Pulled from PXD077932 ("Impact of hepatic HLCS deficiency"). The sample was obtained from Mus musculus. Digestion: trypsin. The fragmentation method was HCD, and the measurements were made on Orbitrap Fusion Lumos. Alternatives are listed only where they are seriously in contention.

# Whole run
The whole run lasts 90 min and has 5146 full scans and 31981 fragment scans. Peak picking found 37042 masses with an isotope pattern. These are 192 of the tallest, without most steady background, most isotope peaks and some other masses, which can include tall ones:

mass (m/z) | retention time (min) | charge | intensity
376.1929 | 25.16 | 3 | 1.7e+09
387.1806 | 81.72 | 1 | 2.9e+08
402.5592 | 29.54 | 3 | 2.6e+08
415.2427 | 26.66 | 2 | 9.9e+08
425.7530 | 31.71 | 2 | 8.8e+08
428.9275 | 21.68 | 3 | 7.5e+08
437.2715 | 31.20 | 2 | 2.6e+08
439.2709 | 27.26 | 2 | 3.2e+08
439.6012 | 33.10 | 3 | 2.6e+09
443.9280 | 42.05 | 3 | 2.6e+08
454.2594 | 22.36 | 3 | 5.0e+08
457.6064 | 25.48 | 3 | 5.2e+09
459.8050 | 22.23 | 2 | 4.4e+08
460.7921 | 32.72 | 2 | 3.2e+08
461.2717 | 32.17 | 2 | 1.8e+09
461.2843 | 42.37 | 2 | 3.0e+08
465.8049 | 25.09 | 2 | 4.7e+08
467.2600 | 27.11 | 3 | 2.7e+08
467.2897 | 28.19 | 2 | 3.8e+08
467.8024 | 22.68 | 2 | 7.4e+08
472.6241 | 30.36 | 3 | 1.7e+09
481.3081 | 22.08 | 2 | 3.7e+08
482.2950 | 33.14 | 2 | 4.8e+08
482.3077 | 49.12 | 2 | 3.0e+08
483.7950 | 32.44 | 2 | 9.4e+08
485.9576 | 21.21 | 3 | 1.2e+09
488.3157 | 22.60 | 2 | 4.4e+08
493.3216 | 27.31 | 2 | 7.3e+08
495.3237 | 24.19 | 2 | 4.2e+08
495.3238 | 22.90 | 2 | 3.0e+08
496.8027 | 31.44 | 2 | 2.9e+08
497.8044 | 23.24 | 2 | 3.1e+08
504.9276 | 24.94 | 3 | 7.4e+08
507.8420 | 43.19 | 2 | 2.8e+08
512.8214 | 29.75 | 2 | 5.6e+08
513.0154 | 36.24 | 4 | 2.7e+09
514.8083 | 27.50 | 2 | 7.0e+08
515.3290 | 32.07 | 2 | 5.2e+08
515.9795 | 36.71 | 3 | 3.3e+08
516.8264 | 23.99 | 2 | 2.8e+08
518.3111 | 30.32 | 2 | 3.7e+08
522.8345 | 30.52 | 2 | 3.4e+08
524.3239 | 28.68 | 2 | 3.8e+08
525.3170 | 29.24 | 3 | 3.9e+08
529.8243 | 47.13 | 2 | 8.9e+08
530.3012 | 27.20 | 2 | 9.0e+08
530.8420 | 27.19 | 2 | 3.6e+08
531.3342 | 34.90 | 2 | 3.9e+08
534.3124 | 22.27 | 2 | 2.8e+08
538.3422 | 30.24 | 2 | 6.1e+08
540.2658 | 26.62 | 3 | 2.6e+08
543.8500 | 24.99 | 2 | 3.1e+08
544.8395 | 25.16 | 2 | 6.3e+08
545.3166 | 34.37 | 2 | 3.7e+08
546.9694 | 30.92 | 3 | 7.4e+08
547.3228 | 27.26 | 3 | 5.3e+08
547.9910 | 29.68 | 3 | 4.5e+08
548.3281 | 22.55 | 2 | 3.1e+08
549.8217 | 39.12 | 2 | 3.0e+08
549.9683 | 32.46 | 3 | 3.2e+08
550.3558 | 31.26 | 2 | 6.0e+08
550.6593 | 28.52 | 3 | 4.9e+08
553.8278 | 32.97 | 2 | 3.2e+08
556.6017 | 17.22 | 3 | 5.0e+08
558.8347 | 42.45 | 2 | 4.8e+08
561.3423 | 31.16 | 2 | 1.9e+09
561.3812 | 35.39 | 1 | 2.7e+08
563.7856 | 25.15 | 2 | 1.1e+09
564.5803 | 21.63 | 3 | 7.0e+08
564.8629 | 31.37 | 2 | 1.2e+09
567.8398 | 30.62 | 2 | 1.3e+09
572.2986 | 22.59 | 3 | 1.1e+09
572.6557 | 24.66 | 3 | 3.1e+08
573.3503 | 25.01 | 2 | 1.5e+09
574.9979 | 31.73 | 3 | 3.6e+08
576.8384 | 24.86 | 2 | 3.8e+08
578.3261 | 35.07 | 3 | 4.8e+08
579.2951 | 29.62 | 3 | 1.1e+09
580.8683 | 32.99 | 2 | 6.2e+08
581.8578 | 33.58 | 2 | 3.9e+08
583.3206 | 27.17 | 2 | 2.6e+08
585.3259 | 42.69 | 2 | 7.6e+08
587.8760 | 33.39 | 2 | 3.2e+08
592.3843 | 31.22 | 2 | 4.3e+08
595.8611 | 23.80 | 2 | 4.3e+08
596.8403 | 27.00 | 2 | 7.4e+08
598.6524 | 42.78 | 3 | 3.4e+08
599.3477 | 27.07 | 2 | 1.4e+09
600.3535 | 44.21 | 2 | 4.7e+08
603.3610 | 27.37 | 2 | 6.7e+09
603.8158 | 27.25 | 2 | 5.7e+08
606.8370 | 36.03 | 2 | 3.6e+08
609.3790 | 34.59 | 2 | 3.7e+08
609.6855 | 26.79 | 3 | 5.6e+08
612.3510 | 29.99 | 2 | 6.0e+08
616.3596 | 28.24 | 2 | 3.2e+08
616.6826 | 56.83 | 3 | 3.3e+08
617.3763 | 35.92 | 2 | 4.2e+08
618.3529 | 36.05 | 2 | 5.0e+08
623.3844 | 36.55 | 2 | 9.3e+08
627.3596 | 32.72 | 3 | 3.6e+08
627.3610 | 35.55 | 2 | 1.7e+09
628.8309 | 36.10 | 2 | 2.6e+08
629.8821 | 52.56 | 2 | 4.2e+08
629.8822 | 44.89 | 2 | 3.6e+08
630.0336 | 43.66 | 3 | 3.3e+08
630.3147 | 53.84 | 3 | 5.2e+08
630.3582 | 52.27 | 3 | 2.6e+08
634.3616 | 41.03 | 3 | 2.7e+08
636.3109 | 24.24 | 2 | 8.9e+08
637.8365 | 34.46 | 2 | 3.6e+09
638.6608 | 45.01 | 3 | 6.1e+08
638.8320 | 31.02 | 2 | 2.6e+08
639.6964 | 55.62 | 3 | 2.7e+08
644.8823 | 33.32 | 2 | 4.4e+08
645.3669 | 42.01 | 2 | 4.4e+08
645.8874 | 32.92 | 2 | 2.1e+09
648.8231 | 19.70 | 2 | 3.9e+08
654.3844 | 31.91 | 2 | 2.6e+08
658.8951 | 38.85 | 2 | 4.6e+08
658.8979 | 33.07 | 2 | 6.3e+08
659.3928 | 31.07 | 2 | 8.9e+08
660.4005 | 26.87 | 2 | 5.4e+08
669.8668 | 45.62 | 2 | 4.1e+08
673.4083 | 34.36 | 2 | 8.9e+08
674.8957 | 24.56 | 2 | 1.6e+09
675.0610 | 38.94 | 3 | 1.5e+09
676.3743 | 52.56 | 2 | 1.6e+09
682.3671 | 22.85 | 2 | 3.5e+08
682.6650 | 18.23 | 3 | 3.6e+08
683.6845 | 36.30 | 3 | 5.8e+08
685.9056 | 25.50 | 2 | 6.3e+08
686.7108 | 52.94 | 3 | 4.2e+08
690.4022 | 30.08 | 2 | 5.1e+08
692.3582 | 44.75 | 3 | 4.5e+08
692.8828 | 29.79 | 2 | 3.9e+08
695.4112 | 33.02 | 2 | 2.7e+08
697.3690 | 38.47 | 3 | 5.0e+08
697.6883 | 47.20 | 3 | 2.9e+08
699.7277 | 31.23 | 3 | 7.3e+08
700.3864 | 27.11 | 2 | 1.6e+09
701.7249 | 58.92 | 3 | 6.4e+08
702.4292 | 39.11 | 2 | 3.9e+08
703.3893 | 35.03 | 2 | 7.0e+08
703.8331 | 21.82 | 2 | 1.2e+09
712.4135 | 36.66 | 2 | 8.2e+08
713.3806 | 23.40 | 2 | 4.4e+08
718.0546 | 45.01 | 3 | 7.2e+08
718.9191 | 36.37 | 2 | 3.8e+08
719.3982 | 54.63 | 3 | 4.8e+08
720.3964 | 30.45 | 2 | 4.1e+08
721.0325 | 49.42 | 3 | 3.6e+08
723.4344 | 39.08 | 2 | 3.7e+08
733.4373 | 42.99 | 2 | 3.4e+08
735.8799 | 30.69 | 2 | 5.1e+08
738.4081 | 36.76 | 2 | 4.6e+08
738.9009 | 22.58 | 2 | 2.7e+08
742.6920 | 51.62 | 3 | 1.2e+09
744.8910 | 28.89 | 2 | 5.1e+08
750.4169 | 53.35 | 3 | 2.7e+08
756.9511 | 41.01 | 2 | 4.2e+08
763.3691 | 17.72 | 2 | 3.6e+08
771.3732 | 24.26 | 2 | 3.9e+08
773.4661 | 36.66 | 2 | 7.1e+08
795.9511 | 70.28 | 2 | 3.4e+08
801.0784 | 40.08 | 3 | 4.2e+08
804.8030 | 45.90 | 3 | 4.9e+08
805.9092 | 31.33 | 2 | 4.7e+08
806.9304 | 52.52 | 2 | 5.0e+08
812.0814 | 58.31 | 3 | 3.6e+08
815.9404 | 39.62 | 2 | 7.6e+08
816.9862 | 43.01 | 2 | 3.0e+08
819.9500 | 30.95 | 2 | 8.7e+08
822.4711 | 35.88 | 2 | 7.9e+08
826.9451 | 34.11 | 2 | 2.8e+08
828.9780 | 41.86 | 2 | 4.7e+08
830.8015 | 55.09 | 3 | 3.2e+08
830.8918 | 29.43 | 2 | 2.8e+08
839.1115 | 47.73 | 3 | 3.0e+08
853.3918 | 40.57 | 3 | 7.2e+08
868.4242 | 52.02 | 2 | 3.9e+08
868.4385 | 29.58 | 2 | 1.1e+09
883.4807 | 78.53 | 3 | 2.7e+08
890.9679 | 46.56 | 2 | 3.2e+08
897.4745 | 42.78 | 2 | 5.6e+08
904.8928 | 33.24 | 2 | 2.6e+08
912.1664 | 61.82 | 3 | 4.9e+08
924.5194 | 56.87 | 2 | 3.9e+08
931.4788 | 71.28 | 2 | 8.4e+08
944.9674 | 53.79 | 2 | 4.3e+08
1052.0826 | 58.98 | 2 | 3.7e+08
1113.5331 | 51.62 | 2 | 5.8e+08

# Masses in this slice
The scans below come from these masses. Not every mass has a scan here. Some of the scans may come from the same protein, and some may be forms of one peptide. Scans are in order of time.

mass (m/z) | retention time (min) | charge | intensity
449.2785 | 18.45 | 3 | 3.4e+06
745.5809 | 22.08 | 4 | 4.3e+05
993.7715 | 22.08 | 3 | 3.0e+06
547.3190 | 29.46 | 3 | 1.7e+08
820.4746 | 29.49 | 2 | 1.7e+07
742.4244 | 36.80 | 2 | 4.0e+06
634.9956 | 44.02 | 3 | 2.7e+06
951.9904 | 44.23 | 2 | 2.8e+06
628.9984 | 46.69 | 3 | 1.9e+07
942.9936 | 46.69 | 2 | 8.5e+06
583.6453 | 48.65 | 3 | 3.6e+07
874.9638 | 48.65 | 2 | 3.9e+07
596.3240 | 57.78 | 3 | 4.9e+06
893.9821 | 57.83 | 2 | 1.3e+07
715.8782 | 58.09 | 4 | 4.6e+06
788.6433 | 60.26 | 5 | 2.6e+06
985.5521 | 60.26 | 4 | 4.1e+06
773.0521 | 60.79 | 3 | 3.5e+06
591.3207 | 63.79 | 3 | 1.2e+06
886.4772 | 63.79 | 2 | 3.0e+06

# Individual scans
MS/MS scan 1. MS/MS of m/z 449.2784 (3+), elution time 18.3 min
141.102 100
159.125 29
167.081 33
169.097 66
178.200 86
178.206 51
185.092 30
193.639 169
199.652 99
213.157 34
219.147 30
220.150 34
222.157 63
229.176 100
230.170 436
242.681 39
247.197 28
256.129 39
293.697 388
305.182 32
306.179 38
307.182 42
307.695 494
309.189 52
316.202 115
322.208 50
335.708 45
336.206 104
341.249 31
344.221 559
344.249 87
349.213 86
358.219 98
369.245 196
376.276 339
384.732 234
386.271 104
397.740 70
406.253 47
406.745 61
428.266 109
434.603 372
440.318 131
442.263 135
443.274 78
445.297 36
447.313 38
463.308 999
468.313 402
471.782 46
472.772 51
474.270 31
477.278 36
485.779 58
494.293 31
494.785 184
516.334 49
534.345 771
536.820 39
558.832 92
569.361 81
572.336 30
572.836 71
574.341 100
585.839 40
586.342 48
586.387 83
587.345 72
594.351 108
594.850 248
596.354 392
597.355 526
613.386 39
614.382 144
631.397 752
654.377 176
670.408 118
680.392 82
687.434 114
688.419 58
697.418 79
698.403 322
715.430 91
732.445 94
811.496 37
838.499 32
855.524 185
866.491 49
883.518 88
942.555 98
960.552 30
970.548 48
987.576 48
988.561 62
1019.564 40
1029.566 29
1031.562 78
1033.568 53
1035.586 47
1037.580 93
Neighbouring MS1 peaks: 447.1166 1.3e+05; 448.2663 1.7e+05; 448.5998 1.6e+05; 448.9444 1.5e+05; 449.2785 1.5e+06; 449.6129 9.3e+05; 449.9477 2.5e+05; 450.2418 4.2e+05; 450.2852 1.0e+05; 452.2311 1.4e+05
Interpretation: (+229.16)-RVETPASK(+229.16)
Chance of being right: 0.99
Protein: Septin-9 (Septin9, Q80UG5)
Fragment annotation:
463.31,y_2
534.35,y_3
631.40,y_4
597.36,b_3-NH3
307.70,b_3++
230.17,intact tag
468.31,b_2-NH3
376.28,y_1
698.40,b_4-NH3
855.52,a_6
193.64,b_1++
614.38,b_3
442.26,b_6++
316.20,y_4++
687.43,a_4
386.27,b_1
141.10,internal PA-CO
942.56,a_7
358.22,b_4++
732.45,y_5
715.43,b_4
883.52,b_6
349.21,b_4-H2O++
586.39,a_3
697.42,b_4-H2O
443.27,prec-H2O+++
397.74,b_5-H2O++
169.10,internal PA
406.75,b_5++
485.78,b_7++
516.33,y_3-H2O
866.49,b_6-NH3
970.55,b_7
256.13,internal PAS
613.39,y_4-H2O
445.30,y_2-H2O
960.55,y_7

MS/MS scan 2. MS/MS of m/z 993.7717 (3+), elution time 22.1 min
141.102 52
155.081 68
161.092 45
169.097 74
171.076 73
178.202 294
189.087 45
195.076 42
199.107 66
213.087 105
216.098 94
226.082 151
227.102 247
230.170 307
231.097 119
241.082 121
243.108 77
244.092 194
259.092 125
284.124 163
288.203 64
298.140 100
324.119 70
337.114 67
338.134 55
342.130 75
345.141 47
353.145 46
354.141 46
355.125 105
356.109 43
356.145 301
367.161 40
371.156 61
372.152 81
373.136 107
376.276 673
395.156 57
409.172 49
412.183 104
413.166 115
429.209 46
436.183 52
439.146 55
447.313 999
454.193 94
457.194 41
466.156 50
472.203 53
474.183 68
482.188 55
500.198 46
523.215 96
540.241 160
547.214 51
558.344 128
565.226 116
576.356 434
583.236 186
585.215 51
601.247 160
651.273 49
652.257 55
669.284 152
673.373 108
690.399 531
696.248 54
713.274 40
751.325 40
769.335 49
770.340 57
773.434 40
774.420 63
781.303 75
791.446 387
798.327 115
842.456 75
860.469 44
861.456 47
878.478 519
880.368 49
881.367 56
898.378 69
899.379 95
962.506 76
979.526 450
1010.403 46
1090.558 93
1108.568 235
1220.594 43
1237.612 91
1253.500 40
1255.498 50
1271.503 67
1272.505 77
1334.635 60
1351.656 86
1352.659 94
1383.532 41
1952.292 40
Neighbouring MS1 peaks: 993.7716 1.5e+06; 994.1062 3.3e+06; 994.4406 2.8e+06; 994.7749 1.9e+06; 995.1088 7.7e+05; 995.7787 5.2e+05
Interpretation: TSGPEEPAENQEETENEETSTNEAK(+229.16)
Chance of being right: 0.99
Protein: Endoplasmic reticulum junction formation protein lunapark (Lnpk, Q7TQ95)
Fragment annotation:
447.31,y_2
376.28,y_1
690.40,y_4
878.48,y_6
979.53,y_7
576.36,y_3
791.45,y_5
230.17,intact tag
356.15,internal PEE
227.10,internal PE
1108.57,y_8
244.09,internal EN
583.24,b_6-H2O
284.12,internal GPE
601.25,b_6
540.24,internal PAENQ
669.28,internal PAENQE
226.08,internal EN-H2O
558.34,y_3-H2O
259.09,internal EE
241.08,internal EE-H2O
231.10,internal ET
413.17,internal GPEE
673.37,y_4-NH3
373.14,internal ENE
213.09,internal ET-H2O
355.13,internal ENE-H2O
412.18,internal PAEN
298.14,internal EPA
216.10,internal TN
1352.66,y_10 M+1
454.19,b_5-H2O
1090.56,y_8-H2O
1237.61,y_9
1351.66,y_10
372.15,internal ENQ
243.11,internal NQ
962.51,y_7-NH3
169.10,internal PA
171.08,b_2-H2O
898.38,b_9
155.08,internal GP
474.18,internal ETEN
199.11,internal PE-CO
774.42,y_5-NH3
371.16,internal SGPE
1334.64,y_10-NH3
338.13,internal PEE-H2O
472.20,b_5
141.10,internal PA-CO
769.34,b_8
880.37,b_9-H2O
861.46,y_6-NH3
345.14,internal TEN
354.14,internal ENQ-H2O
189.09,b_2
161.09,a_2
860.47,y_6-H2O
1220.59,y_9-NH3
751.33,b_8-H2O
773.43,y_5-H2O

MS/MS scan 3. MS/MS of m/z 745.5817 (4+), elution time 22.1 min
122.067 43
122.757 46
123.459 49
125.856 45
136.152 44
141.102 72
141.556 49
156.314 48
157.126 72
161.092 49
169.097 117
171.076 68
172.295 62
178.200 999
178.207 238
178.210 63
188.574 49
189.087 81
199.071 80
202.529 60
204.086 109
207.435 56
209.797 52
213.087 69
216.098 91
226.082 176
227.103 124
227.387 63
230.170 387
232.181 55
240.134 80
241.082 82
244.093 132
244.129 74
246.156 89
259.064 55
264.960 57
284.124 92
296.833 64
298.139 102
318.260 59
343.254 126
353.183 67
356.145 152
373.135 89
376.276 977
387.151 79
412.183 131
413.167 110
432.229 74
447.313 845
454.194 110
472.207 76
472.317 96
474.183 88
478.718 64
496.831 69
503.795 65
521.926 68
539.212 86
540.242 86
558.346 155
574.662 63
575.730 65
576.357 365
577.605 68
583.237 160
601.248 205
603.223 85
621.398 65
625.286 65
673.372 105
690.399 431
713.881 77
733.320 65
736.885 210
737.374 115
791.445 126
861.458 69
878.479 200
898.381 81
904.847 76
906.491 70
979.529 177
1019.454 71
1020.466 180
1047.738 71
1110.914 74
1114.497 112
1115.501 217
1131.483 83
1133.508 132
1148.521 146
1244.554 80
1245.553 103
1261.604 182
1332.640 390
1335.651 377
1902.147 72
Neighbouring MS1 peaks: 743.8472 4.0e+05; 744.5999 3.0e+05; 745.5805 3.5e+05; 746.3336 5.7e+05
The same neutral mass as scan 2, at another charge and at about the same time. The peaks in common include that scan's b_9, y_1, y_2, y_3, y_4, y_5, y_6 and y_7.
Interpretation: TSGPEEPAENQEETENEETSTNEAK(+229.16)
Chance of being right: 0.90
Protein: Endoplasmic reticulum junction formation protein lunapark (Lnpk, Q7TQ95)
Fragment annotation:
376.28,y_1
447.31,y_2
690.40,y_4
230.17,intact tag
576.36,y_3
601.25,b_6
878.48,y_6
979.53,y_7
583.24,b_6-H2O
558.35,y_3-H2O
356.15,internal PEE
412.18,internal PAEN
791.45,y_5
413.17,internal GPEE
454.19,b_5-H2O
673.37,y_4-NH3
1245.55,y_20-H2O++
298.14,internal EPA
284.12,internal GPE
373.14,internal ENE
474.18,internal ETEN
540.24,internal PAENQ
189.09,b_2
898.38,b_9
387.15,internal QEE
472.21,b_5
861.46,y_6-NH3
171.08,b_2-H2O
161.09,a_2

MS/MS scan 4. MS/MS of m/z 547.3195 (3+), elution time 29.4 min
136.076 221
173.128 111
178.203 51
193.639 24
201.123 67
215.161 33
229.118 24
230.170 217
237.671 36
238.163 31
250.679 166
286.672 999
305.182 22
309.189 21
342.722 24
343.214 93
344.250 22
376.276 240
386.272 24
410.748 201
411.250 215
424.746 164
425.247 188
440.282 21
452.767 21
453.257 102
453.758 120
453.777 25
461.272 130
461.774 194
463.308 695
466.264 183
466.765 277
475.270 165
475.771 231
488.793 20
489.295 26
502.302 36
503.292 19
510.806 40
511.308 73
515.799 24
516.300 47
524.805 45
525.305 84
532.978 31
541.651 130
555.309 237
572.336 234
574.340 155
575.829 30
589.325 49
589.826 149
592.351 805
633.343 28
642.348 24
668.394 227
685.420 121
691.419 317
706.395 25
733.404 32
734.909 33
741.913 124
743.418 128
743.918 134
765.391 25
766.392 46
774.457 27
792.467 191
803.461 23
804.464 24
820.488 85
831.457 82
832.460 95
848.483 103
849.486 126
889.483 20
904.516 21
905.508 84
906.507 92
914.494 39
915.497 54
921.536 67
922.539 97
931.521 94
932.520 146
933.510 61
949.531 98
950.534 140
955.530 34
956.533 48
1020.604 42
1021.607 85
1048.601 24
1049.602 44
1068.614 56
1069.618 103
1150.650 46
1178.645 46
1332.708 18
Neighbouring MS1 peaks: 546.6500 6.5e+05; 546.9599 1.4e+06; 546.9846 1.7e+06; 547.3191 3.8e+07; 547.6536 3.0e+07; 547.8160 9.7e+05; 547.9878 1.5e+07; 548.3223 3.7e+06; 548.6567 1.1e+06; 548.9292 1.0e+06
Interpretation: (+229.16)-RADLYTVESK(+229.16)
Chance of being right: 0.99
Protein: Omega-amidase NIT2 (Nit2, Q9JHW2)
Fragment annotation:
286.67,b_3++
592.35,y_3
463.31,y_2
691.42,y_4
376.28,y_1
555.31,b_3-NH3
572.34,b_3
668.39,b_4-NH3
136.08,Y immonium
230.17,intact tag
792.47,y_5
466.26,b_6-H2O++
475.27,b_6++
424.75,b_5++
574.34,y_3-H2O
685.42,b_4
173.13,internal TV-CO
848.48,b_5
949.53,b_6
931.52,b_6-H2O
343.21,b_4++
820.49,a_5
831.46,b_5-NH3
921.54,a_6
201.12,internal TV
1068.61,y_7
589.33,b_8++
524.81,b_7++
1020.60,a_7
955.53,y_6
774.46,y_5-H2O
193.64,b_1++
515.80,b_7-H2O++
1048.60,b_7
229.12,internal DL
386.27,b_1
440.28,b_2-NH3

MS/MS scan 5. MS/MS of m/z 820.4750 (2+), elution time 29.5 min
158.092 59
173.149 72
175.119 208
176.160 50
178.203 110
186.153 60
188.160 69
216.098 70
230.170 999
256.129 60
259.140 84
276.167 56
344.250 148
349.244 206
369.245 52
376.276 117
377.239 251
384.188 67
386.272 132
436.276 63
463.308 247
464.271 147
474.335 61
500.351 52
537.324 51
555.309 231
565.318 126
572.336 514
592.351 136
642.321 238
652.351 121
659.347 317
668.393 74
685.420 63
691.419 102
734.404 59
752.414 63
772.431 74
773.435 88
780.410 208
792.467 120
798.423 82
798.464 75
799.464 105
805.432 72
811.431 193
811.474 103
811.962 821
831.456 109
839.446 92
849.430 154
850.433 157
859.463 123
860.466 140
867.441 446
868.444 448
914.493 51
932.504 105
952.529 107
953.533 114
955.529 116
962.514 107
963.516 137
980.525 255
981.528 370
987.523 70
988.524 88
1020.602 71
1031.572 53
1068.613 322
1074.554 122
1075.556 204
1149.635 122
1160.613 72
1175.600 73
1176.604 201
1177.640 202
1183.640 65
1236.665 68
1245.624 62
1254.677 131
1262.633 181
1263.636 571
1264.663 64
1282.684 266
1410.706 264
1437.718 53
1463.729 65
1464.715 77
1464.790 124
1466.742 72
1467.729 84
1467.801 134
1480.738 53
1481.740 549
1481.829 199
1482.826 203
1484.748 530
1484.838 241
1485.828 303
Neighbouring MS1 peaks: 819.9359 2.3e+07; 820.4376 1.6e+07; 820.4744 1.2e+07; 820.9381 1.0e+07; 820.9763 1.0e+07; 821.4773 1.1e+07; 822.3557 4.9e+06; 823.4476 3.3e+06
Same neutral mass as scan 4, in a different charge state and at about the same time. The peaks in common include scan 4's b_4, y_1, y_2, y_3, y_4, y_5, y_6 and y_7.
Interpretation: (+229.16)-RADLYTVESK(+229.16)
Chance of being right: 0.99
Protein: Omega-amidase NIT2 (Nit2, Q9JHW2)
Fragment annotation:
230.17,intact tag
811.96,prec-NH3++
572.34,b_3
1068.61,y_7
463.31,y_2
555.31,b_3-NH3
1177.64,b_8
592.35,y_3
386.27,b_1
1254.68,y_9
792.47,y_5
376.28,y_1
955.53,y_6
831.46,b_5-NH3
932.50,b_6-NH3
811.47,prec-H2O++
691.42,y_4
668.39,b_4-NH3
1160.61,b_8-NH3
1236.67,y_9-H2O
1183.64,y_8
1264.66,b_9
685.42,b_4
1031.57,b_7-NH3
Further peaks fit a co-eluting peptide: (+229.16)-FSTSQSLPASQTR (2+, m/z 819.94): y_1 175.12, y_2 276.17, b_2 464.27, b_3 565.32, b_4 652.35, y_6 659.35, y_7 772.43, b_5 780.41, y_8 859.46, b_6 867.44, b_7 980.53, y_9 987.52, y_10 1074.55, y_11 1175.60, y_12 1262.63

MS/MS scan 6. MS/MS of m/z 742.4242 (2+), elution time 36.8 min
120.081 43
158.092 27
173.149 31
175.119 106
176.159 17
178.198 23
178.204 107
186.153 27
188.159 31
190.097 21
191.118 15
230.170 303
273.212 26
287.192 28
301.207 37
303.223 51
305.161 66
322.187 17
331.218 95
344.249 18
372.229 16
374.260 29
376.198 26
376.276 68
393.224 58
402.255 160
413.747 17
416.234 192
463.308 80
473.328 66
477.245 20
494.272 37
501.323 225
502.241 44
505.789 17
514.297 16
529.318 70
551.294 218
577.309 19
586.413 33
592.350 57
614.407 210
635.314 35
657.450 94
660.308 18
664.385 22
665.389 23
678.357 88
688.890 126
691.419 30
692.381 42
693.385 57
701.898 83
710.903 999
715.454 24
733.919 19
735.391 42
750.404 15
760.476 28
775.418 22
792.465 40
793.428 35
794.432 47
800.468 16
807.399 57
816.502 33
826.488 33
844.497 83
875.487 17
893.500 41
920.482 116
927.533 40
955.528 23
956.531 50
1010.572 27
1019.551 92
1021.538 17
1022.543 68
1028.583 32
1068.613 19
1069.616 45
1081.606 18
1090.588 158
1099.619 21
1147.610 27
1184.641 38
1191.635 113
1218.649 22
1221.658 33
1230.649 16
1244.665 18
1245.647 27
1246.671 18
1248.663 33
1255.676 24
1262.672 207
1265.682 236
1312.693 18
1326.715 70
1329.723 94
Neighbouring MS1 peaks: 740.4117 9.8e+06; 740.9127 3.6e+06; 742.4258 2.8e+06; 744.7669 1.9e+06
Compared with scan 5, the neutral mass is about 156.10 Da lighter. Shared peaks include that scan's y_1, y_2, y_3, y_4, y_5, y_6 and y_7. Moved by the same mass: scan 5's b_3 to 416.23 (b_2 here), b_4 to 529.32 (b_3 here), b_8 to 1021.54 (b_7 here).
Interpretation: (+229.16)-ADLYTVESK(+229.16)
Chance of being right: 0.99
Protein: Omega-amidase NIT2 (Nit2, Q9JHW2)
Fragment annotation:
230.17,intact tag
501.32,a_3
416.23,b_2
463.31,y_2
529.32,b_3
376.28,y_1
592.35,y_3
692.38,b_4
792.47,y_5
301.21,b_1
793.43,b_5
691.42,y_4
273.21,a_1
955.53,y_6
664.39,a_4
775.42,b_5-H2O
1068.61,y_7
1021.54,b_7

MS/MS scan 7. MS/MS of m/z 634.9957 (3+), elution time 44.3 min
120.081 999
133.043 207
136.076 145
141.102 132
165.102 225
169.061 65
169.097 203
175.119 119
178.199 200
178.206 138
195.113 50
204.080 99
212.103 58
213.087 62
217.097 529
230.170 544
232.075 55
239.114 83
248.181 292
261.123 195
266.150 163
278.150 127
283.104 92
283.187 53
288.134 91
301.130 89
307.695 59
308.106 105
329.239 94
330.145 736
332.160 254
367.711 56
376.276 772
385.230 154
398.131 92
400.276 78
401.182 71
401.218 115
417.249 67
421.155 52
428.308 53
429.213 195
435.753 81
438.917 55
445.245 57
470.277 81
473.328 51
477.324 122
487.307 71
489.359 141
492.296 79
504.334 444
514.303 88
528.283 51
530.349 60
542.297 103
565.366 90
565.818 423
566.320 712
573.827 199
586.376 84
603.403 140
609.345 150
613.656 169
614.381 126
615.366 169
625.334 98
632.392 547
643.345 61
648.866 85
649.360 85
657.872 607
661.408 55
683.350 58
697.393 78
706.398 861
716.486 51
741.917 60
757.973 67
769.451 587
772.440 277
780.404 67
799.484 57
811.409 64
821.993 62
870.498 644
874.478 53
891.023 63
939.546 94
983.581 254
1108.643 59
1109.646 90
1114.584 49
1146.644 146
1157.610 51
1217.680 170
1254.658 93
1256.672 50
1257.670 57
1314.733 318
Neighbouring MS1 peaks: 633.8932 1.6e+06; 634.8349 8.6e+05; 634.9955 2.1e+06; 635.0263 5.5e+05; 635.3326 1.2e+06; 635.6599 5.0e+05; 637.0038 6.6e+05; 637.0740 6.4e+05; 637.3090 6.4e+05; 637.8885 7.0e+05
Interpretation: (+42.01)-AFC(+57.02)APPAYLTHQQK(+229.16)
Chance of being right: 0.99
Protein: NADH dehydrogenase [ubiquinone] 1 beta subcomplex subunit 9 (Ndufb9, Q9CQJ8)
Fragment annotation:
120.08,F immonium
706.40,y_10++
376.28,y_1
870.50,y_5
657.87,y_9++
769.45,y_4
632.39,y_3
230.17,intact tag
504.33,y_2
1314.73,y_9
332.16,internal PAY
983.58,y_6
133.04,C(cam) immonium
169.10,internal AP
573.83,y_7++
429.21,internal PPAY
261.12,b_2
1217.68,y_8
615.37,y_3-NH3
266.15,internal APP
385.23,y_4++
609.35,y_8++
1146.64,y_7
136.08,Y immonium
141.10,internal AP-CO
614.38,y_3-H2O
308.11,internal FC(+57.02)
542.30,internal PPAYL
204.08,internal C(+57.02)A-CO
648.87,y_9-H2O++
649.36,y_9-NH3++
239.11,internal TH
435.75,y_5++
492.30,y_6++
697.39,y_10-H2O++
487.31,y_2-NH3
643.35,internal PPAYLT
741.92,y_11++
683.35,internal PAYLTH
445.25,internal PAYL
232.08,internal C(+57.02)A
421.16,b_3
195.11,internal PP

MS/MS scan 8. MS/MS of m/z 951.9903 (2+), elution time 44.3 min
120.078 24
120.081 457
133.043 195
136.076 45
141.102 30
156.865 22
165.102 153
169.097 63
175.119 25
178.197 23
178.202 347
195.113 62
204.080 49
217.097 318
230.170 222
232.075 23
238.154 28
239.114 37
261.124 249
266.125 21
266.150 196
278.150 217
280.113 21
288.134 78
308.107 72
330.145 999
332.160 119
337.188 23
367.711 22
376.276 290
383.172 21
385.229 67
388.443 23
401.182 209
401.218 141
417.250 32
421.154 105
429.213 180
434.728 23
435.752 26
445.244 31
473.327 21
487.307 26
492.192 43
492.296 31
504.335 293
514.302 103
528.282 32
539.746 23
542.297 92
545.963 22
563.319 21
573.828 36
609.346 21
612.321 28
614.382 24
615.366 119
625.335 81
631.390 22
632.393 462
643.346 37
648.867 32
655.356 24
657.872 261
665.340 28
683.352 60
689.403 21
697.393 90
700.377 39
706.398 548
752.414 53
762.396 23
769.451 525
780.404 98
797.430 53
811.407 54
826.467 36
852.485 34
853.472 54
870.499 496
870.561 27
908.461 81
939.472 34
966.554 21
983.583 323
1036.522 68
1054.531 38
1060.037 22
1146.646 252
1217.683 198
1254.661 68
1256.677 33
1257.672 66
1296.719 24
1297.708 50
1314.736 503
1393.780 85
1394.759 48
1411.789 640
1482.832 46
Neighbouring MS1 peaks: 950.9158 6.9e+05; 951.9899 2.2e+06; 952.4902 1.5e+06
Same neutral mass as scan 7, in a different charge state and at about the same time. Recurring here: that scan's y_6, y_7, y_7++, y_8, y_8++, y_9, y_9++ and y_10++.
Interpretation: (+42.01)-AFC(+57.02)APPAYLTHQQK(+229.16)
Chance of being right: 0.99
Protein: NADH dehydrogenase [ubiquinone] 1 beta subcomplex subunit 9 (Ndufb9, Q9CQJ8)
Fragment annotation:
1411.79,y_10
706.40,y_10++
769.45,y_4
1314.74,y_9
870.50,y_5
632.39,y_3
120.08,F immonium
983.58,y_6
504.34,y_2
376.28,y_1
657.87,y_9++
1146.65,y_7
261.12,b_2
230.17,intact tag
1217.68,y_8
266.15,internal APP
133.04,C(cam) immonium
429.21,internal PPAY
615.37,y_3-NH3
332.16,internal PAY
421.15,b_3
542.30,internal PPAYL
697.39,y_10-H2O++
1393.78,y_10-H2O
308.11,internal FC(+57.02)
169.10,internal AP
195.11,internal PP
683.35,internal PAYLTH
853.47,y_5-NH3
1297.71,y_9-NH3
204.08,internal C(+57.02)A-CO
1394.76,y_10-NH3
1482.83,y_11
136.08,Y immonium
492.19,b_4
643.35,internal PPAYLT
239.11,internal TH
573.83,y_7++
852.49,y_5-H2O
648.87,y_9-H2O++
445.24,internal PAYL
141.10,internal AP-CO
487.31,y_2-NH3
614.38,y_3-H2O
1296.72,y_9-H2O
337.19,internal APPA
232.08,internal C(+57.02)A
609.35,y_8++
966.55,y_6-NH3
280.11,internal FC(+57.02)-CO
266.13,internal HQ

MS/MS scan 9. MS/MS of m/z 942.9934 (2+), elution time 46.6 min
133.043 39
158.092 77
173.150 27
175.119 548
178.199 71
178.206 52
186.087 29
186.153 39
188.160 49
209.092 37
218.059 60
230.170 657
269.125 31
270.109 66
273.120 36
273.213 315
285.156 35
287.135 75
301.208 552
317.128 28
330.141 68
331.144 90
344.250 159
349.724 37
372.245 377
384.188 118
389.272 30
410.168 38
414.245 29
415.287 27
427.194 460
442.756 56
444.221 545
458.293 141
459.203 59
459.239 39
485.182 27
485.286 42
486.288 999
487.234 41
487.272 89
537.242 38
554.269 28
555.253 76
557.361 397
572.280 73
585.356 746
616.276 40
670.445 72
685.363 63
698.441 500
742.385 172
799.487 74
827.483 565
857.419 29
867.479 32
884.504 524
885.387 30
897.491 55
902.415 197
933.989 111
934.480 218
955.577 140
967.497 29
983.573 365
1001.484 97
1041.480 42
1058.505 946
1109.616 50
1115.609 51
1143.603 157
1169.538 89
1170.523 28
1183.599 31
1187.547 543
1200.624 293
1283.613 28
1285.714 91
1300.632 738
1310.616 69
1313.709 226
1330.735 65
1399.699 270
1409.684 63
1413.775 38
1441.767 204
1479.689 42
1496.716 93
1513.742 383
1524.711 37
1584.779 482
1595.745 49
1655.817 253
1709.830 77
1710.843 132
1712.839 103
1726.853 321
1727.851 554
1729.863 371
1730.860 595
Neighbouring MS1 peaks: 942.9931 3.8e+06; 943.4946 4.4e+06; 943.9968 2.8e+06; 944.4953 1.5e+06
Interpretation: (+229.16)-AANVLEGVC(+57.02)GLQPGDR
Chance of being right: 0.99
Protein: Acyl-coenzyme A synthetase ACSM5, mitochondrial (Acsm5, Q8BGA8)
Fragment annotation:
486.29,b_3
1058.51,y_10
585.36,b_4
1300.63,y_12
230.17,intact tag
827.48,b_6
301.21,b_1
175.12,y_1
444.22,y_4
1187.55,y_11
884.50,b_7
698.44,b_5
1584.78,y_15
427.19,y_4-NH3
557.36,a_4
1513.74,y_14
372.25,b_2
983.57,b_8
273.21,a_1
1200.62,b_10
1399.70,y_13
1313.71,b_11
934.48,prec-NH3++
1441.77,b_12
902.42,y_8
742.39,y_7
344.25,a_2
1143.60,b_9
458.29,a_3
955.58,a_8
933.99,prec-H2O++
1001.48,y_9
1496.72,y_14-NH3
1285.71,a_11
331.14,internal C(+57.02)GL
1169.54,y_11-H2O
158.09,y_1-NH3
555.25,y_5-NH3
799.49,a_6
572.28,y_5
670.45,a_5
330.14,y_3-NH3
270.11,internal PGD
685.36,y_6
218.06,internal C(+57.02)G
459.20,internal C(+57.02)GLQ
1115.61,a_9
1041.48,y_10-NH3
133.04,C(cam) immonium
1413.78,a_12
273.12,y_2-NH3
285.16,internal ANV
867.48,b_7-NH3
1183.60,b_10-NH3
885.39,y_8-NH3
186.09,internal AN
1170.52,y_11-NH3
1283.61,y_12-NH3
317.13,internal GVC(+57.02)
554.27,y_5-H2O

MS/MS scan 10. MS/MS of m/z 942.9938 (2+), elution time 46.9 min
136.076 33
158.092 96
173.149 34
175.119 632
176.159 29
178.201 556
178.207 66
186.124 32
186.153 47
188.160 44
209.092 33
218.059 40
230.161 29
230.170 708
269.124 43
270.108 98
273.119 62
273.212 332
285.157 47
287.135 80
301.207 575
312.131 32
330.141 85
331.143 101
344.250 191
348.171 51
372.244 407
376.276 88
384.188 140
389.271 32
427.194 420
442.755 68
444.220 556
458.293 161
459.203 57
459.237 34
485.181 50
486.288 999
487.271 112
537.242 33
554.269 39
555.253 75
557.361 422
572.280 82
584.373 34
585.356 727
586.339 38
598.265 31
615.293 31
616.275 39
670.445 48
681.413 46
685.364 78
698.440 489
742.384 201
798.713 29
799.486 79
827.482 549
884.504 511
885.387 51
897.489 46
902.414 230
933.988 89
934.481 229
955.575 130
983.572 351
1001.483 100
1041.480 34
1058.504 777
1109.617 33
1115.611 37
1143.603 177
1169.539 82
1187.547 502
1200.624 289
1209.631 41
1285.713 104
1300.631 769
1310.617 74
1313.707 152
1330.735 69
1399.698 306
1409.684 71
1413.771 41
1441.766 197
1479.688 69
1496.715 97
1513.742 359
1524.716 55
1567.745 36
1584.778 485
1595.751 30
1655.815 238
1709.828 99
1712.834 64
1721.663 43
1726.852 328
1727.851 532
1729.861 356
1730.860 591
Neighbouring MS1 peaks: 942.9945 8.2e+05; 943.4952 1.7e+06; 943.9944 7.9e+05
Same precursor as scan 9 and at about the same time. Recurring here: scan 9's y_8, y_9, y_10, y_11, y_12, y_13, y_14 and y_15.
Interpretation: (+229.16)-AANVLEGVC(+57.02)GLQPGDR
Chance of being right: 0.99
Protein: Acyl-coenzyme A synthetase ACSM5, mitochondrial (Acsm5, Q8BGA8)
Fragment annotation:
486.29,b_3
1058.50,y_10
1300.63,y_12
585.36,b_4
230.17,intact tag
175.12,y_1
301.21,b_1
444.22,y_4
827.48,b_6
884.50,b_7
1187.55,y_11
698.44,b_5
1584.78,y_15
557.36,a_4
427.19,y_4-NH3
372.24,b_2
1513.74,y_14
983.57,b_8
273.21,a_1
1399.70,y_13
1200.62,b_10
902.41,y_8
934.48,prec-NH3++
742.38,y_7
1441.77,b_12
344.25,a_2
1143.60,b_9
458.29,a_3
1313.71,b_11
955.58,a_8
1285.71,a_11
331.14,internal C(+57.02)GL
1001.48,y_9
270.11,internal PGD
1496.72,y_14-NH3
158.09,y_1-NH3
933.99,prec-H2O++
330.14,y_3-NH3
572.28,y_5
1169.54,y_11-H2O
799.49,a_6
685.36,y_6
555.25,y_5-NH3
273.12,y_2-NH3
459.20,internal C(+57.02)GLQ
885.39,y_8-NH3
670.45,a_5
285.16,internal ANV
681.41,b_5-NH3
1413.77,a_12
218.06,internal C(+57.02)G
554.27,y_5-H2O
1115.61,a_9
1567.75,y_15-NH3
1041.48,y_10-NH3

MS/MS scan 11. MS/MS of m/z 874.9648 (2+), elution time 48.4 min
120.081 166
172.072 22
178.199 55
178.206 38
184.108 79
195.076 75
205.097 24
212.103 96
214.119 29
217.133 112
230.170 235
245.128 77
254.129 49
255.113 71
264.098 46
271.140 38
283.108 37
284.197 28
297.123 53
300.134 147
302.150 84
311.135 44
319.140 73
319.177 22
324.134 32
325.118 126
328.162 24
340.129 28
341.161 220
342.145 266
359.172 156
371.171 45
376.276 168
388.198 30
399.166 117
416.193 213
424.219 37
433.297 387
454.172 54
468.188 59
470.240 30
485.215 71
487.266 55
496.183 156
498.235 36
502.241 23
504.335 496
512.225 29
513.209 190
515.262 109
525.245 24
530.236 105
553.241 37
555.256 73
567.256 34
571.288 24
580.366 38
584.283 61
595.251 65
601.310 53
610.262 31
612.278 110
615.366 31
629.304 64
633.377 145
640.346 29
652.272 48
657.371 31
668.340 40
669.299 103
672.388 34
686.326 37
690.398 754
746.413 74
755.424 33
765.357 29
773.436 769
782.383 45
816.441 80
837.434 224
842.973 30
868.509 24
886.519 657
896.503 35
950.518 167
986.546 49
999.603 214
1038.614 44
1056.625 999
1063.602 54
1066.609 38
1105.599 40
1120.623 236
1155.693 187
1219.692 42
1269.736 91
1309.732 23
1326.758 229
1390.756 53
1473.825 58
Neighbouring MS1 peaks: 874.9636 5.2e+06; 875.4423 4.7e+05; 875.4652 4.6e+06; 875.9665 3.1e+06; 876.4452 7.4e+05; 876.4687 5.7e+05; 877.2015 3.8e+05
Interpretation: NPFGNVGLLM(+15.99)GEAGK(+229.16)
Chance of being right: 0.99
Protein: Very long-chain specific acyl-CoA dehydrogenase, mitochondrial (Acadvl, P50544)
Fragment annotation:
1056.63,y_9-CH4SO
773.44,y_6-CH4SO
690.40,y_5
886.52,y_7-CH4SO
504.34,y_3
433.30,y_2
342.15,b_3-NH3
1120.62,y_9
230.17,intact tag
1326.76,y_12-CH4SO
837.43,y_6
341.16,b_3-H2O
999.60,y_8-CH4SO
416.19,b_4
513.21,b_5-NH3
1155.69,y_10-CH4SO
376.28,y_1
950.52,y_7
120.08,F immonium
359.17,b_3
633.38,y_4
399.17,b_4-NH3
217.13,internal PF-CO
612.28,b_6-NH3
515.26,internal PFGNV
530.24,b_5
669.30,b_7-NH3
212.10,b_2
1269.74,y_11-CH4SO
302.15,internal PFG
184.11,a_2
245.13,internal PF
195.08,b_2-NH3
319.14,internal FGN
629.30,b_6
1473.83,y_13-CH4SO
1063.60,y_8
1390.76,y_12
601.31,a_6
782.38,b_8-NH3
1219.69,y_10
271.14,internal GNV
686.33,b_7
672.39,y_5-H2O
615.37,y_4-H2O
388.20,a_4
512.23,b_5-H2O
214.12,internal NV
284.20,internal GLL
205.10,internal FG
328.16,internal GNVG
502.24,a_5
172.07,internal GN

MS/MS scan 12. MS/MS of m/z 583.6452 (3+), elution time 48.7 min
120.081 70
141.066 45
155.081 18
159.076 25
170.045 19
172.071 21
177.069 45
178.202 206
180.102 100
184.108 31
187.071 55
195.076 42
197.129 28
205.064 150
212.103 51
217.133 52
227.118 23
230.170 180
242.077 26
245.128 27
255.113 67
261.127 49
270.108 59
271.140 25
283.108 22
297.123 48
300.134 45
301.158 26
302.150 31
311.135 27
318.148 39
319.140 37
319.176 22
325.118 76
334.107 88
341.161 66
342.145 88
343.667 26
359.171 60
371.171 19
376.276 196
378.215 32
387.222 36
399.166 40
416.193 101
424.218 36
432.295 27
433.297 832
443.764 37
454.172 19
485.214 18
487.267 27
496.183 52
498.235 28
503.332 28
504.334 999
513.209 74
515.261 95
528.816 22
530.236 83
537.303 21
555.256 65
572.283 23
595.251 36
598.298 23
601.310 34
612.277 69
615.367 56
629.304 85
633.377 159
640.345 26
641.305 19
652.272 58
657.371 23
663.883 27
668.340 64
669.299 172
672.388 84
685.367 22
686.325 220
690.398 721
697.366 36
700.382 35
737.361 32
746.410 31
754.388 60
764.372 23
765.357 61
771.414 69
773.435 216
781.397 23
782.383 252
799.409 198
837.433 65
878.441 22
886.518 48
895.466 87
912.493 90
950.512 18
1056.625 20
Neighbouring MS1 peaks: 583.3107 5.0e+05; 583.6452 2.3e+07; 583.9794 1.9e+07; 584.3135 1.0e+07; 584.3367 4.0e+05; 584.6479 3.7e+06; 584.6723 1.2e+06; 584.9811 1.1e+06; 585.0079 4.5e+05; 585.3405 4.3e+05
The same neutral mass as scan 11, at another charge and at about the same time. Shared peaks include that scan's b_7, y_1, y_2, y_3, y_4, y_5, y_6 and y_7.
Interpretation: NPFGNVGLLM(+15.99)GEAGK(+229.16)
Chance of being right: 0.99
Protein: Very long-chain specific acyl-CoA dehydrogenase, mitochondrial (Acadvl, P50544)
Fragment annotation:
504.33,y_3
433.30,y_2
690.40,y_5
782.38,b_8-NH3
686.33,b_7
773.44,y_6-CH4SO
799.41,b_8
376.28,y_1
230.17,intact tag
669.30,b_7-NH3
633.38,y_4
205.06,internal M(+15.99)G
416.19,b_4
515.26,internal PFGNV
912.49,b_9
334.11,internal M(+15.99)GE
342.15,b_3-NH3
895.47,b_9-NH3
629.30,b_6
672.39,y_5-H2O
530.24,b_5
513.21,b_5-NH3
120.08,F immonium
771.41,a_8
612.28,b_6-NH3
341.16,b_3-H2O
837.43,y_6
359.17,b_3
615.37,y_4-H2O
187.07,internal GE
217.13,internal PF-CO
212.10,b_2
261.13,internal LM(+15.99)
886.52,y_7-CH4SO
177.07,internal M(+15.99)G-CO
195.08,b_2-NH3
399.17,b_4-NH3
318.15,internal LM(+15.99)G
319.14,internal FGN
601.31,a_6
184.11,a_2
302.15,internal PFG
245.13,internal PF
159.08,internal GE-CO
271.14,internal GNV
781.40,b_8-H2O
572.28,internal PFGNVG
172.07,internal GN
1056.63,y_9-CH4SO
950.51,y_7

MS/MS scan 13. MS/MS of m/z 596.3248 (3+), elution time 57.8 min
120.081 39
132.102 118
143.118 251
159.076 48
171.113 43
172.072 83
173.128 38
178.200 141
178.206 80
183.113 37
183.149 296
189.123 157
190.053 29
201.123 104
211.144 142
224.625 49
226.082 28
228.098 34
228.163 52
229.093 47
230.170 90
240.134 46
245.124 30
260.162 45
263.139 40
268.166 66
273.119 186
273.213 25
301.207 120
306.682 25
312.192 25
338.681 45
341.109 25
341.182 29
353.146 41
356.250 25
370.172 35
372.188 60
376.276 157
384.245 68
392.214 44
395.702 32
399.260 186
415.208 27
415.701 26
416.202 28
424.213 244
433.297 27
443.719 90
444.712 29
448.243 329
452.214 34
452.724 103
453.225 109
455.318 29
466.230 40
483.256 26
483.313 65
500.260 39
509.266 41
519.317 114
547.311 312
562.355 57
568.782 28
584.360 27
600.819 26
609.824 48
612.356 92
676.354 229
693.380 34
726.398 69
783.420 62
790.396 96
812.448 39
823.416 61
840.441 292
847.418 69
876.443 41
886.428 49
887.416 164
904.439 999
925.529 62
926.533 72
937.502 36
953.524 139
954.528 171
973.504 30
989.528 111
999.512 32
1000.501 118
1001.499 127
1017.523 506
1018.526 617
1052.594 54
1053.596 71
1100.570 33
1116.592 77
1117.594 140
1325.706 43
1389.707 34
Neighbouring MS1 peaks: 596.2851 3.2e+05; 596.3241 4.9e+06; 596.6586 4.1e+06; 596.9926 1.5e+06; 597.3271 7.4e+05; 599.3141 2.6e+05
Interpretation: (+229.16)-AM(+15.99)VENGGLVTGNPLGI
Chance of being right: 0.99
Protein: Very long-chain specific acyl-CoA dehydrogenase, mitochondrial (Acadvl, P50544)
Fragment annotation:
904.44,b_7
1018.53,b_8 M+1
1017.52,b_8
448.24,b_2
547.31,b_3
840.44,b_7-CH4SO
676.35,b_4
399.26,y_4
273.12,internal TGN
887.42,b_7-NH3
189.12,y_2
953.52,b_8-CH4SO
1001.50,b_8-NH3 M+1
301.21,b_1
1000.50,b_8-NH3
132.10,y_1
519.32,a_3
989.53,a_8
790.40,b_5
612.36,b_4-CH4SO
230.17,intact tag
1116.59,b_9
1053.60,b_9-CH4SO M+1
847.42,b_6
726.40,b_5-CH4SO
384.25,b_2-CH4SO
268.17,internal PLG
483.31,b_3-CH4SO
783.42,b_6-CH4SO
372.19,internal VTGN
1052.59,b_9-CH4SO
886.43,b_7-H2O
229.09,internal NGG
171.11,y_2-H2O
876.44,a_7
370.17,internal TGNP
999.51,b_8-H2O
273.21,a_1

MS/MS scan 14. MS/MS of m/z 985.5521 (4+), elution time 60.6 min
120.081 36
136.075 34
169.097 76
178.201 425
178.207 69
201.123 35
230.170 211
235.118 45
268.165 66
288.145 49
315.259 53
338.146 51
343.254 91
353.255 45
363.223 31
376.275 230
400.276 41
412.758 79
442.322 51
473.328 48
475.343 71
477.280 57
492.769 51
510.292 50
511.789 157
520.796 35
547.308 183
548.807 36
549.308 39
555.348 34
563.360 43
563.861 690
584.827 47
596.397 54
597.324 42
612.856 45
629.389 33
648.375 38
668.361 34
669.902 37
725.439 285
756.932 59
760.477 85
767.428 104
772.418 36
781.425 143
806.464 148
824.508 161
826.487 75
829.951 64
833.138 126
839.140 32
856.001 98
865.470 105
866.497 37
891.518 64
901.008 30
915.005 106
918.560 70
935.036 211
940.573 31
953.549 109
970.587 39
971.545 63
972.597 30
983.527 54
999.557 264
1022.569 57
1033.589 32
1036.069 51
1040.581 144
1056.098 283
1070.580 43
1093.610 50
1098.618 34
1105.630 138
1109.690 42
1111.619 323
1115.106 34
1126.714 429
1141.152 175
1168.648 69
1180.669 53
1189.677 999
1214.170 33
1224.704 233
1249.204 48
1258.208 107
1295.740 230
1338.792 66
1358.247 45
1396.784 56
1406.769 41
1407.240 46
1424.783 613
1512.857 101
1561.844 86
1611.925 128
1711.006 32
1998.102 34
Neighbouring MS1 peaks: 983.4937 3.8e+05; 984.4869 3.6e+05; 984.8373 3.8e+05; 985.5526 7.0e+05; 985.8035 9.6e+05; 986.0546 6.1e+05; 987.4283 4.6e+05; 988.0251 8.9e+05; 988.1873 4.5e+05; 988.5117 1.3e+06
Interpretation: (+229.16)-IGPVEVESALAEHPAVLESAVVSSPDPIRGEVVK(+229.16)
Chance of being right: 0.99
Protein: Acyl-coenzyme A synthetase ACSM5, mitochondrial (Acsm5, Q8BGA8)
Fragment annotation:
1189.68,y_21++
563.86,y_8++
1424.78,b_12
1126.71,y_8
1111.62,b_9
725.44,b_5
1056.10,y_18++
999.56,y_17++
1224.70,b_10
1295.74,b_11
376.28,y_1
230.17,intact tag
935.04,y_16++
1141.15,y_20++
824.51,b_6
806.46,y_13++
1040.58,b_8
781.43,b_13++
1105.63,y_19++
1611.93,y_13
953.55,b_7
1258.21,y_22++
915.01,b_16++
865.47,b_15++
1512.86,y_12
856.00,y_14++
343.25,b_1
1561.84,b_13
760.48,y_5
169.10,internal PA
475.34,y_2
268.17,internal PAV
1338.79,y_10
829.95,b_14++
891.52,y_15++
971.55,b_17++
756.93,y_12++
1022.57,b_8-H2O
1396.78,a_12
596.40,b_4
315.26,a_1
1180.67,y_21-H2O++
1036.07,b_18++
338.15,internal AEH
510.29,internal PAVLE
1093.61,b_9-H2O
1249.20,y_22-H2O++
1407.24,b_26++
1358.25,y_24++
235.12,internal HP
612.86,y_9-NH3++
1070.58,b_19-H2O++
1109.69,y_8-NH3
597.32,internal PAVLES
400.28,b_2
1406.77,b_12-H2O
669.90,y_10++
772.42,b_13-H2O++
1998.10,y_17
555.35,y_8-NH3++
1115.11,b_20++
1214.17,b_22++
839.14,y_22+++
1711.01,y_14

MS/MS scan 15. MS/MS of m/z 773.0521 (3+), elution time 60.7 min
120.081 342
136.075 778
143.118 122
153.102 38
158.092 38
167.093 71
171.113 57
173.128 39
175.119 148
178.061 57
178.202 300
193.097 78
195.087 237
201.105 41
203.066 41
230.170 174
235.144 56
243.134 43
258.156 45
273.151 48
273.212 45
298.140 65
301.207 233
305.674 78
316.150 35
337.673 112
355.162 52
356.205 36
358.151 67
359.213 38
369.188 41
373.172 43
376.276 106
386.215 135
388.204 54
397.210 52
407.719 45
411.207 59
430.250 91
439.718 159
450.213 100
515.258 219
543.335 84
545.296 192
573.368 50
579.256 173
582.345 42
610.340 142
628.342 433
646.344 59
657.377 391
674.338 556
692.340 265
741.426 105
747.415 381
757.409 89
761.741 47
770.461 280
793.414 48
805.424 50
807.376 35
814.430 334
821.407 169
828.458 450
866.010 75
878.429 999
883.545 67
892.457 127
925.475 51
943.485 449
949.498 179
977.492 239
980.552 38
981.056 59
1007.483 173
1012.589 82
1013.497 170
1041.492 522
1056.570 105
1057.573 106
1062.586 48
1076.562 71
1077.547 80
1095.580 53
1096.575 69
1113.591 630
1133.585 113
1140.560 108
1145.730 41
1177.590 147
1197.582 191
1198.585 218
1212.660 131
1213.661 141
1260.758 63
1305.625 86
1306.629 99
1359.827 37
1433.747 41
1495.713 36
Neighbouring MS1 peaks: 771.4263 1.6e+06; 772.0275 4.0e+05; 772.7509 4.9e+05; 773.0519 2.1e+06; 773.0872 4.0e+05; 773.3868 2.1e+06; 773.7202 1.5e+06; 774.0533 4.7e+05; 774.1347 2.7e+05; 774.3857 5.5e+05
Interpretation: (+229.16)-APM(+15.99)EFGYVGIDSILEQM(+15.99)R
Chance of being right: 0.99
Protein: Septin-9 (Septin9, Q80UG5)
Fragment annotation:
878.43,b_6
136.08,Y immonium
1113.59,y_10-CH4SO
674.34,b_4
1041.49,b_7
828.46,y_7-CH4SO
943.49,y_8-CH4SO
628.34,y_5-CH4SO
120.08,F immonium
814.43,b_6-CH4SO
692.34,y_5
977.49,b_7-CH4SO
301.21,b_1
515.26,y_4-CH4SO
1198.59,b_9 M+1
545.30,b_3
1197.58,b_9
230.17,intact tag
579.26,y_4
1007.48,y_8
1013.50,a_7
821.41,b_5
175.12,y_1
1177.59,y_10
610.34,b_4-CH4SO
1213.66,y_11-CH4SO M+1
386.22,y_3-CH4SO
1212.66,y_11-CH4SO
892.46,y_7
1133.59,b_9-CH4SO
1140.56,b_8
1057.57,y_9-CH4SO M+1
741.43,y_6-CH4SO
1056.57,y_9-CH4SO
450.21,y_3
757.41,b_5-CH4SO
1076.56,b_8-CH4SO
298.14,internal IDS-H2O
646.34,a_4
805.42,y_6
793.41,a_5
258.16,y_2-CH4SO
273.21,a_1
373.17,internal GIDS
158.09,y_1-NH3
316.15,internal IDS

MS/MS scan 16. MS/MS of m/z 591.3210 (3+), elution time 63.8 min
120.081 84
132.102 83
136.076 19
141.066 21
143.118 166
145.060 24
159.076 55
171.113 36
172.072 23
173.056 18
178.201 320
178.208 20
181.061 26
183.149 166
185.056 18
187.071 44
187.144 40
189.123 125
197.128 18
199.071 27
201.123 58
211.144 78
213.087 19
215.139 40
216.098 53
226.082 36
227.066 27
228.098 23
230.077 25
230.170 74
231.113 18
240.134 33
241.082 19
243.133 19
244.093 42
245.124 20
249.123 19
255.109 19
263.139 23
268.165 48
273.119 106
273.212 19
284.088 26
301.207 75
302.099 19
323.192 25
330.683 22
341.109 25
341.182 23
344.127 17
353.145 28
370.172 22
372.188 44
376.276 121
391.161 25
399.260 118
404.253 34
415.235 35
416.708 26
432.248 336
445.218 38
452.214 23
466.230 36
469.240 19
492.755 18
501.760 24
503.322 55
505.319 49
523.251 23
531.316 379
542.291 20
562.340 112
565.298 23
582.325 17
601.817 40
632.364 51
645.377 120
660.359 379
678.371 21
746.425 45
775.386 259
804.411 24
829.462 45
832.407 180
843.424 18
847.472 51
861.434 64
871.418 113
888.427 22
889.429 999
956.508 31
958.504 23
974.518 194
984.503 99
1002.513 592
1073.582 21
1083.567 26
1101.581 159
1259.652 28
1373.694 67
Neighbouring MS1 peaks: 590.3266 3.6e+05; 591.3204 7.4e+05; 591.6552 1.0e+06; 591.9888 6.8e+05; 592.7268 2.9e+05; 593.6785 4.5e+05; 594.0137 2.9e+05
Relative to scan 13, this peptide measures about 15.01 Da lighter. The peaks in common include scan 13's b_1, y_1, y_2 and y_4. Shifted by that mass: scan 13's b_5 to 775.39, b_6 to 832.41, b_7 to 889.43, b_8 to 1002.51, b_9 to 1101.58.
Interpretation: (+229.16)-AMVEN(+0.98)GGLVTGNPLGI
Chance of being right: 0.99
Protein: Very long-chain specific acyl-CoA dehydrogenase, mitochondrial (Acadvl, P50544)
Fragment annotation:
889.43,b_7
1002.51,b_8
660.36,b_4
531.32,b_3
432.25,b_2
775.39,b_5
974.52,a_8
832.41,b_6
183.15,internal PL-CO
1101.58,b_9
189.12,y_2
399.26,y_4
871.42,b_7-H2O
273.12,internal TGN
984.50,b_8-H2O
132.10,y_1
211.14,internal PL
301.21,b_1
230.17,intact tag
1373.69,b_12
861.43,a_7
201.12,internal VT
159.08,internal TG
503.32,a_3
632.36,a_4
268.17,internal PLG
372.19,internal VTGN
171.11,y_2-H2O
404.25,a_2
1259.65,b_11
284.09,internal EN(+0.98)G-H2O
1083.57,b_9-H2O
230.08,internal N(+0.98)GG
145.06,internal N(+0.98)G-CO
804.41,a_6
172.07,internal GN
370.17,internal TGNP
141.07,internal TG-H2O
1073.58,a_9
273.21,a_1
302.10,internal EN(+0.98)G
255.11,internal TGN-H2O
173.06,internal N(+0.98)G

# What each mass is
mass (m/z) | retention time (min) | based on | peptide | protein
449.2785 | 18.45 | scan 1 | (+229.16)-RVETPASK(+229.16) | Septin9
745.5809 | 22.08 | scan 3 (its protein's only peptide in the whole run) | TSGPEEPAENQEETENEETSTNEAK(+229.16) | Lnpk (rests on one peptide)
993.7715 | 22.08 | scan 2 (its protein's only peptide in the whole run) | TSGPEEPAENQEETENEETSTNEAK(+229.16) | Lnpk (rests on one peptide)
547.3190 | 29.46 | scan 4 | (+229.16)-RADLYTVESK(+229.16) | Nit2
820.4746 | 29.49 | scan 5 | (+229.16)-RADLYTVESK(+229.16) | Nit2
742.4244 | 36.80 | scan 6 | (+229.16)-ADLYTVESK(+229.16) | Nit2
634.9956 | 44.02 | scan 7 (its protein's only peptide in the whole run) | (+42.01)-AFC(+57.02)APPAYLTHQQK(+229.16) | Ndufb9 (rests on one peptide)
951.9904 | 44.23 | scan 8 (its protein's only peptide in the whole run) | (+42.01)-AFC(+57.02)APPAYLTHQQK(+229.16) | Ndufb9 (rests on one peptide)
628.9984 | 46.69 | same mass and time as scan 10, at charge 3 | (+229.16)-AANVLEGVC(+57.02)GLQPGDR | Acsm5
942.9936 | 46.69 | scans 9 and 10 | (+229.16)-AANVLEGVC(+57.02)GLQPGDR | Acsm5
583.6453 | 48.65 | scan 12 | NPFGNVGLLM(+15.99)GEAGK(+229.16) | Acadvl
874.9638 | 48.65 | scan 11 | NPFGNVGLLM(+15.99)GEAGK(+229.16) | Acadvl
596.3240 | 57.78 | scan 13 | (+229.16)-AM(+15.99)VENGGLVTGNPLGI | Acadvl
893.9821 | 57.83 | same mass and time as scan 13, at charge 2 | (+229.16)-AM(+15.99)VENGGLVTGNPLGI | Acadvl
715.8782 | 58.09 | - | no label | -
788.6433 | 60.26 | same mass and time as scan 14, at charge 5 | (+229.16)-IGPVEVESALAEHPAVLESAVVSSPDPIRGEVVK(+229.16) | Acsm5
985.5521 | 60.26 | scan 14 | (+229.16)-IGPVEVESALAEHPAVLESAVVSSPDPIRGEVVK(+229.16) | Acsm5
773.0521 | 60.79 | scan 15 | (+229.16)-APM(+15.99)EFGYVGIDSILEQM(+15.99)R | Septin9
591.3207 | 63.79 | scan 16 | (+229.16)-AMVEN(+0.98)GGLVTGNPLGI | Acadvl
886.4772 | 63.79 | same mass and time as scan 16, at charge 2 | (+229.16)-AMVEN(+0.98)GGLVTGNPLGI | Acadvl

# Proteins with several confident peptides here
- Scans 1 and 15: 2 peptides of Septin-9 (Septin9, Q80UG5). These scans cover residues 165-172 and 270-287 of its 583 residues.
- Scans 4, 5 and 6: 2 peptides of Omega-amidase NIT2 (Nit2, Q9JHW2). These scans cover residues 265-274 of its 276 residues.
- Scans 9, 10 and 14: 2 peptides of Acyl-coenzyme A synthetase ACSM5, mitochondrial (Acsm5, Q8BGA8). These scans cover residues 101-116 and 481-514 of its 578 residues.
- Scans 11, 12, 13 and 16: 2 peptides of Very long-chain specific acyl-CoA dehydrogenase, mitochondrial (Acadvl, P50544). These scans cover residues 494-508 and 641-656 of its 656 residues.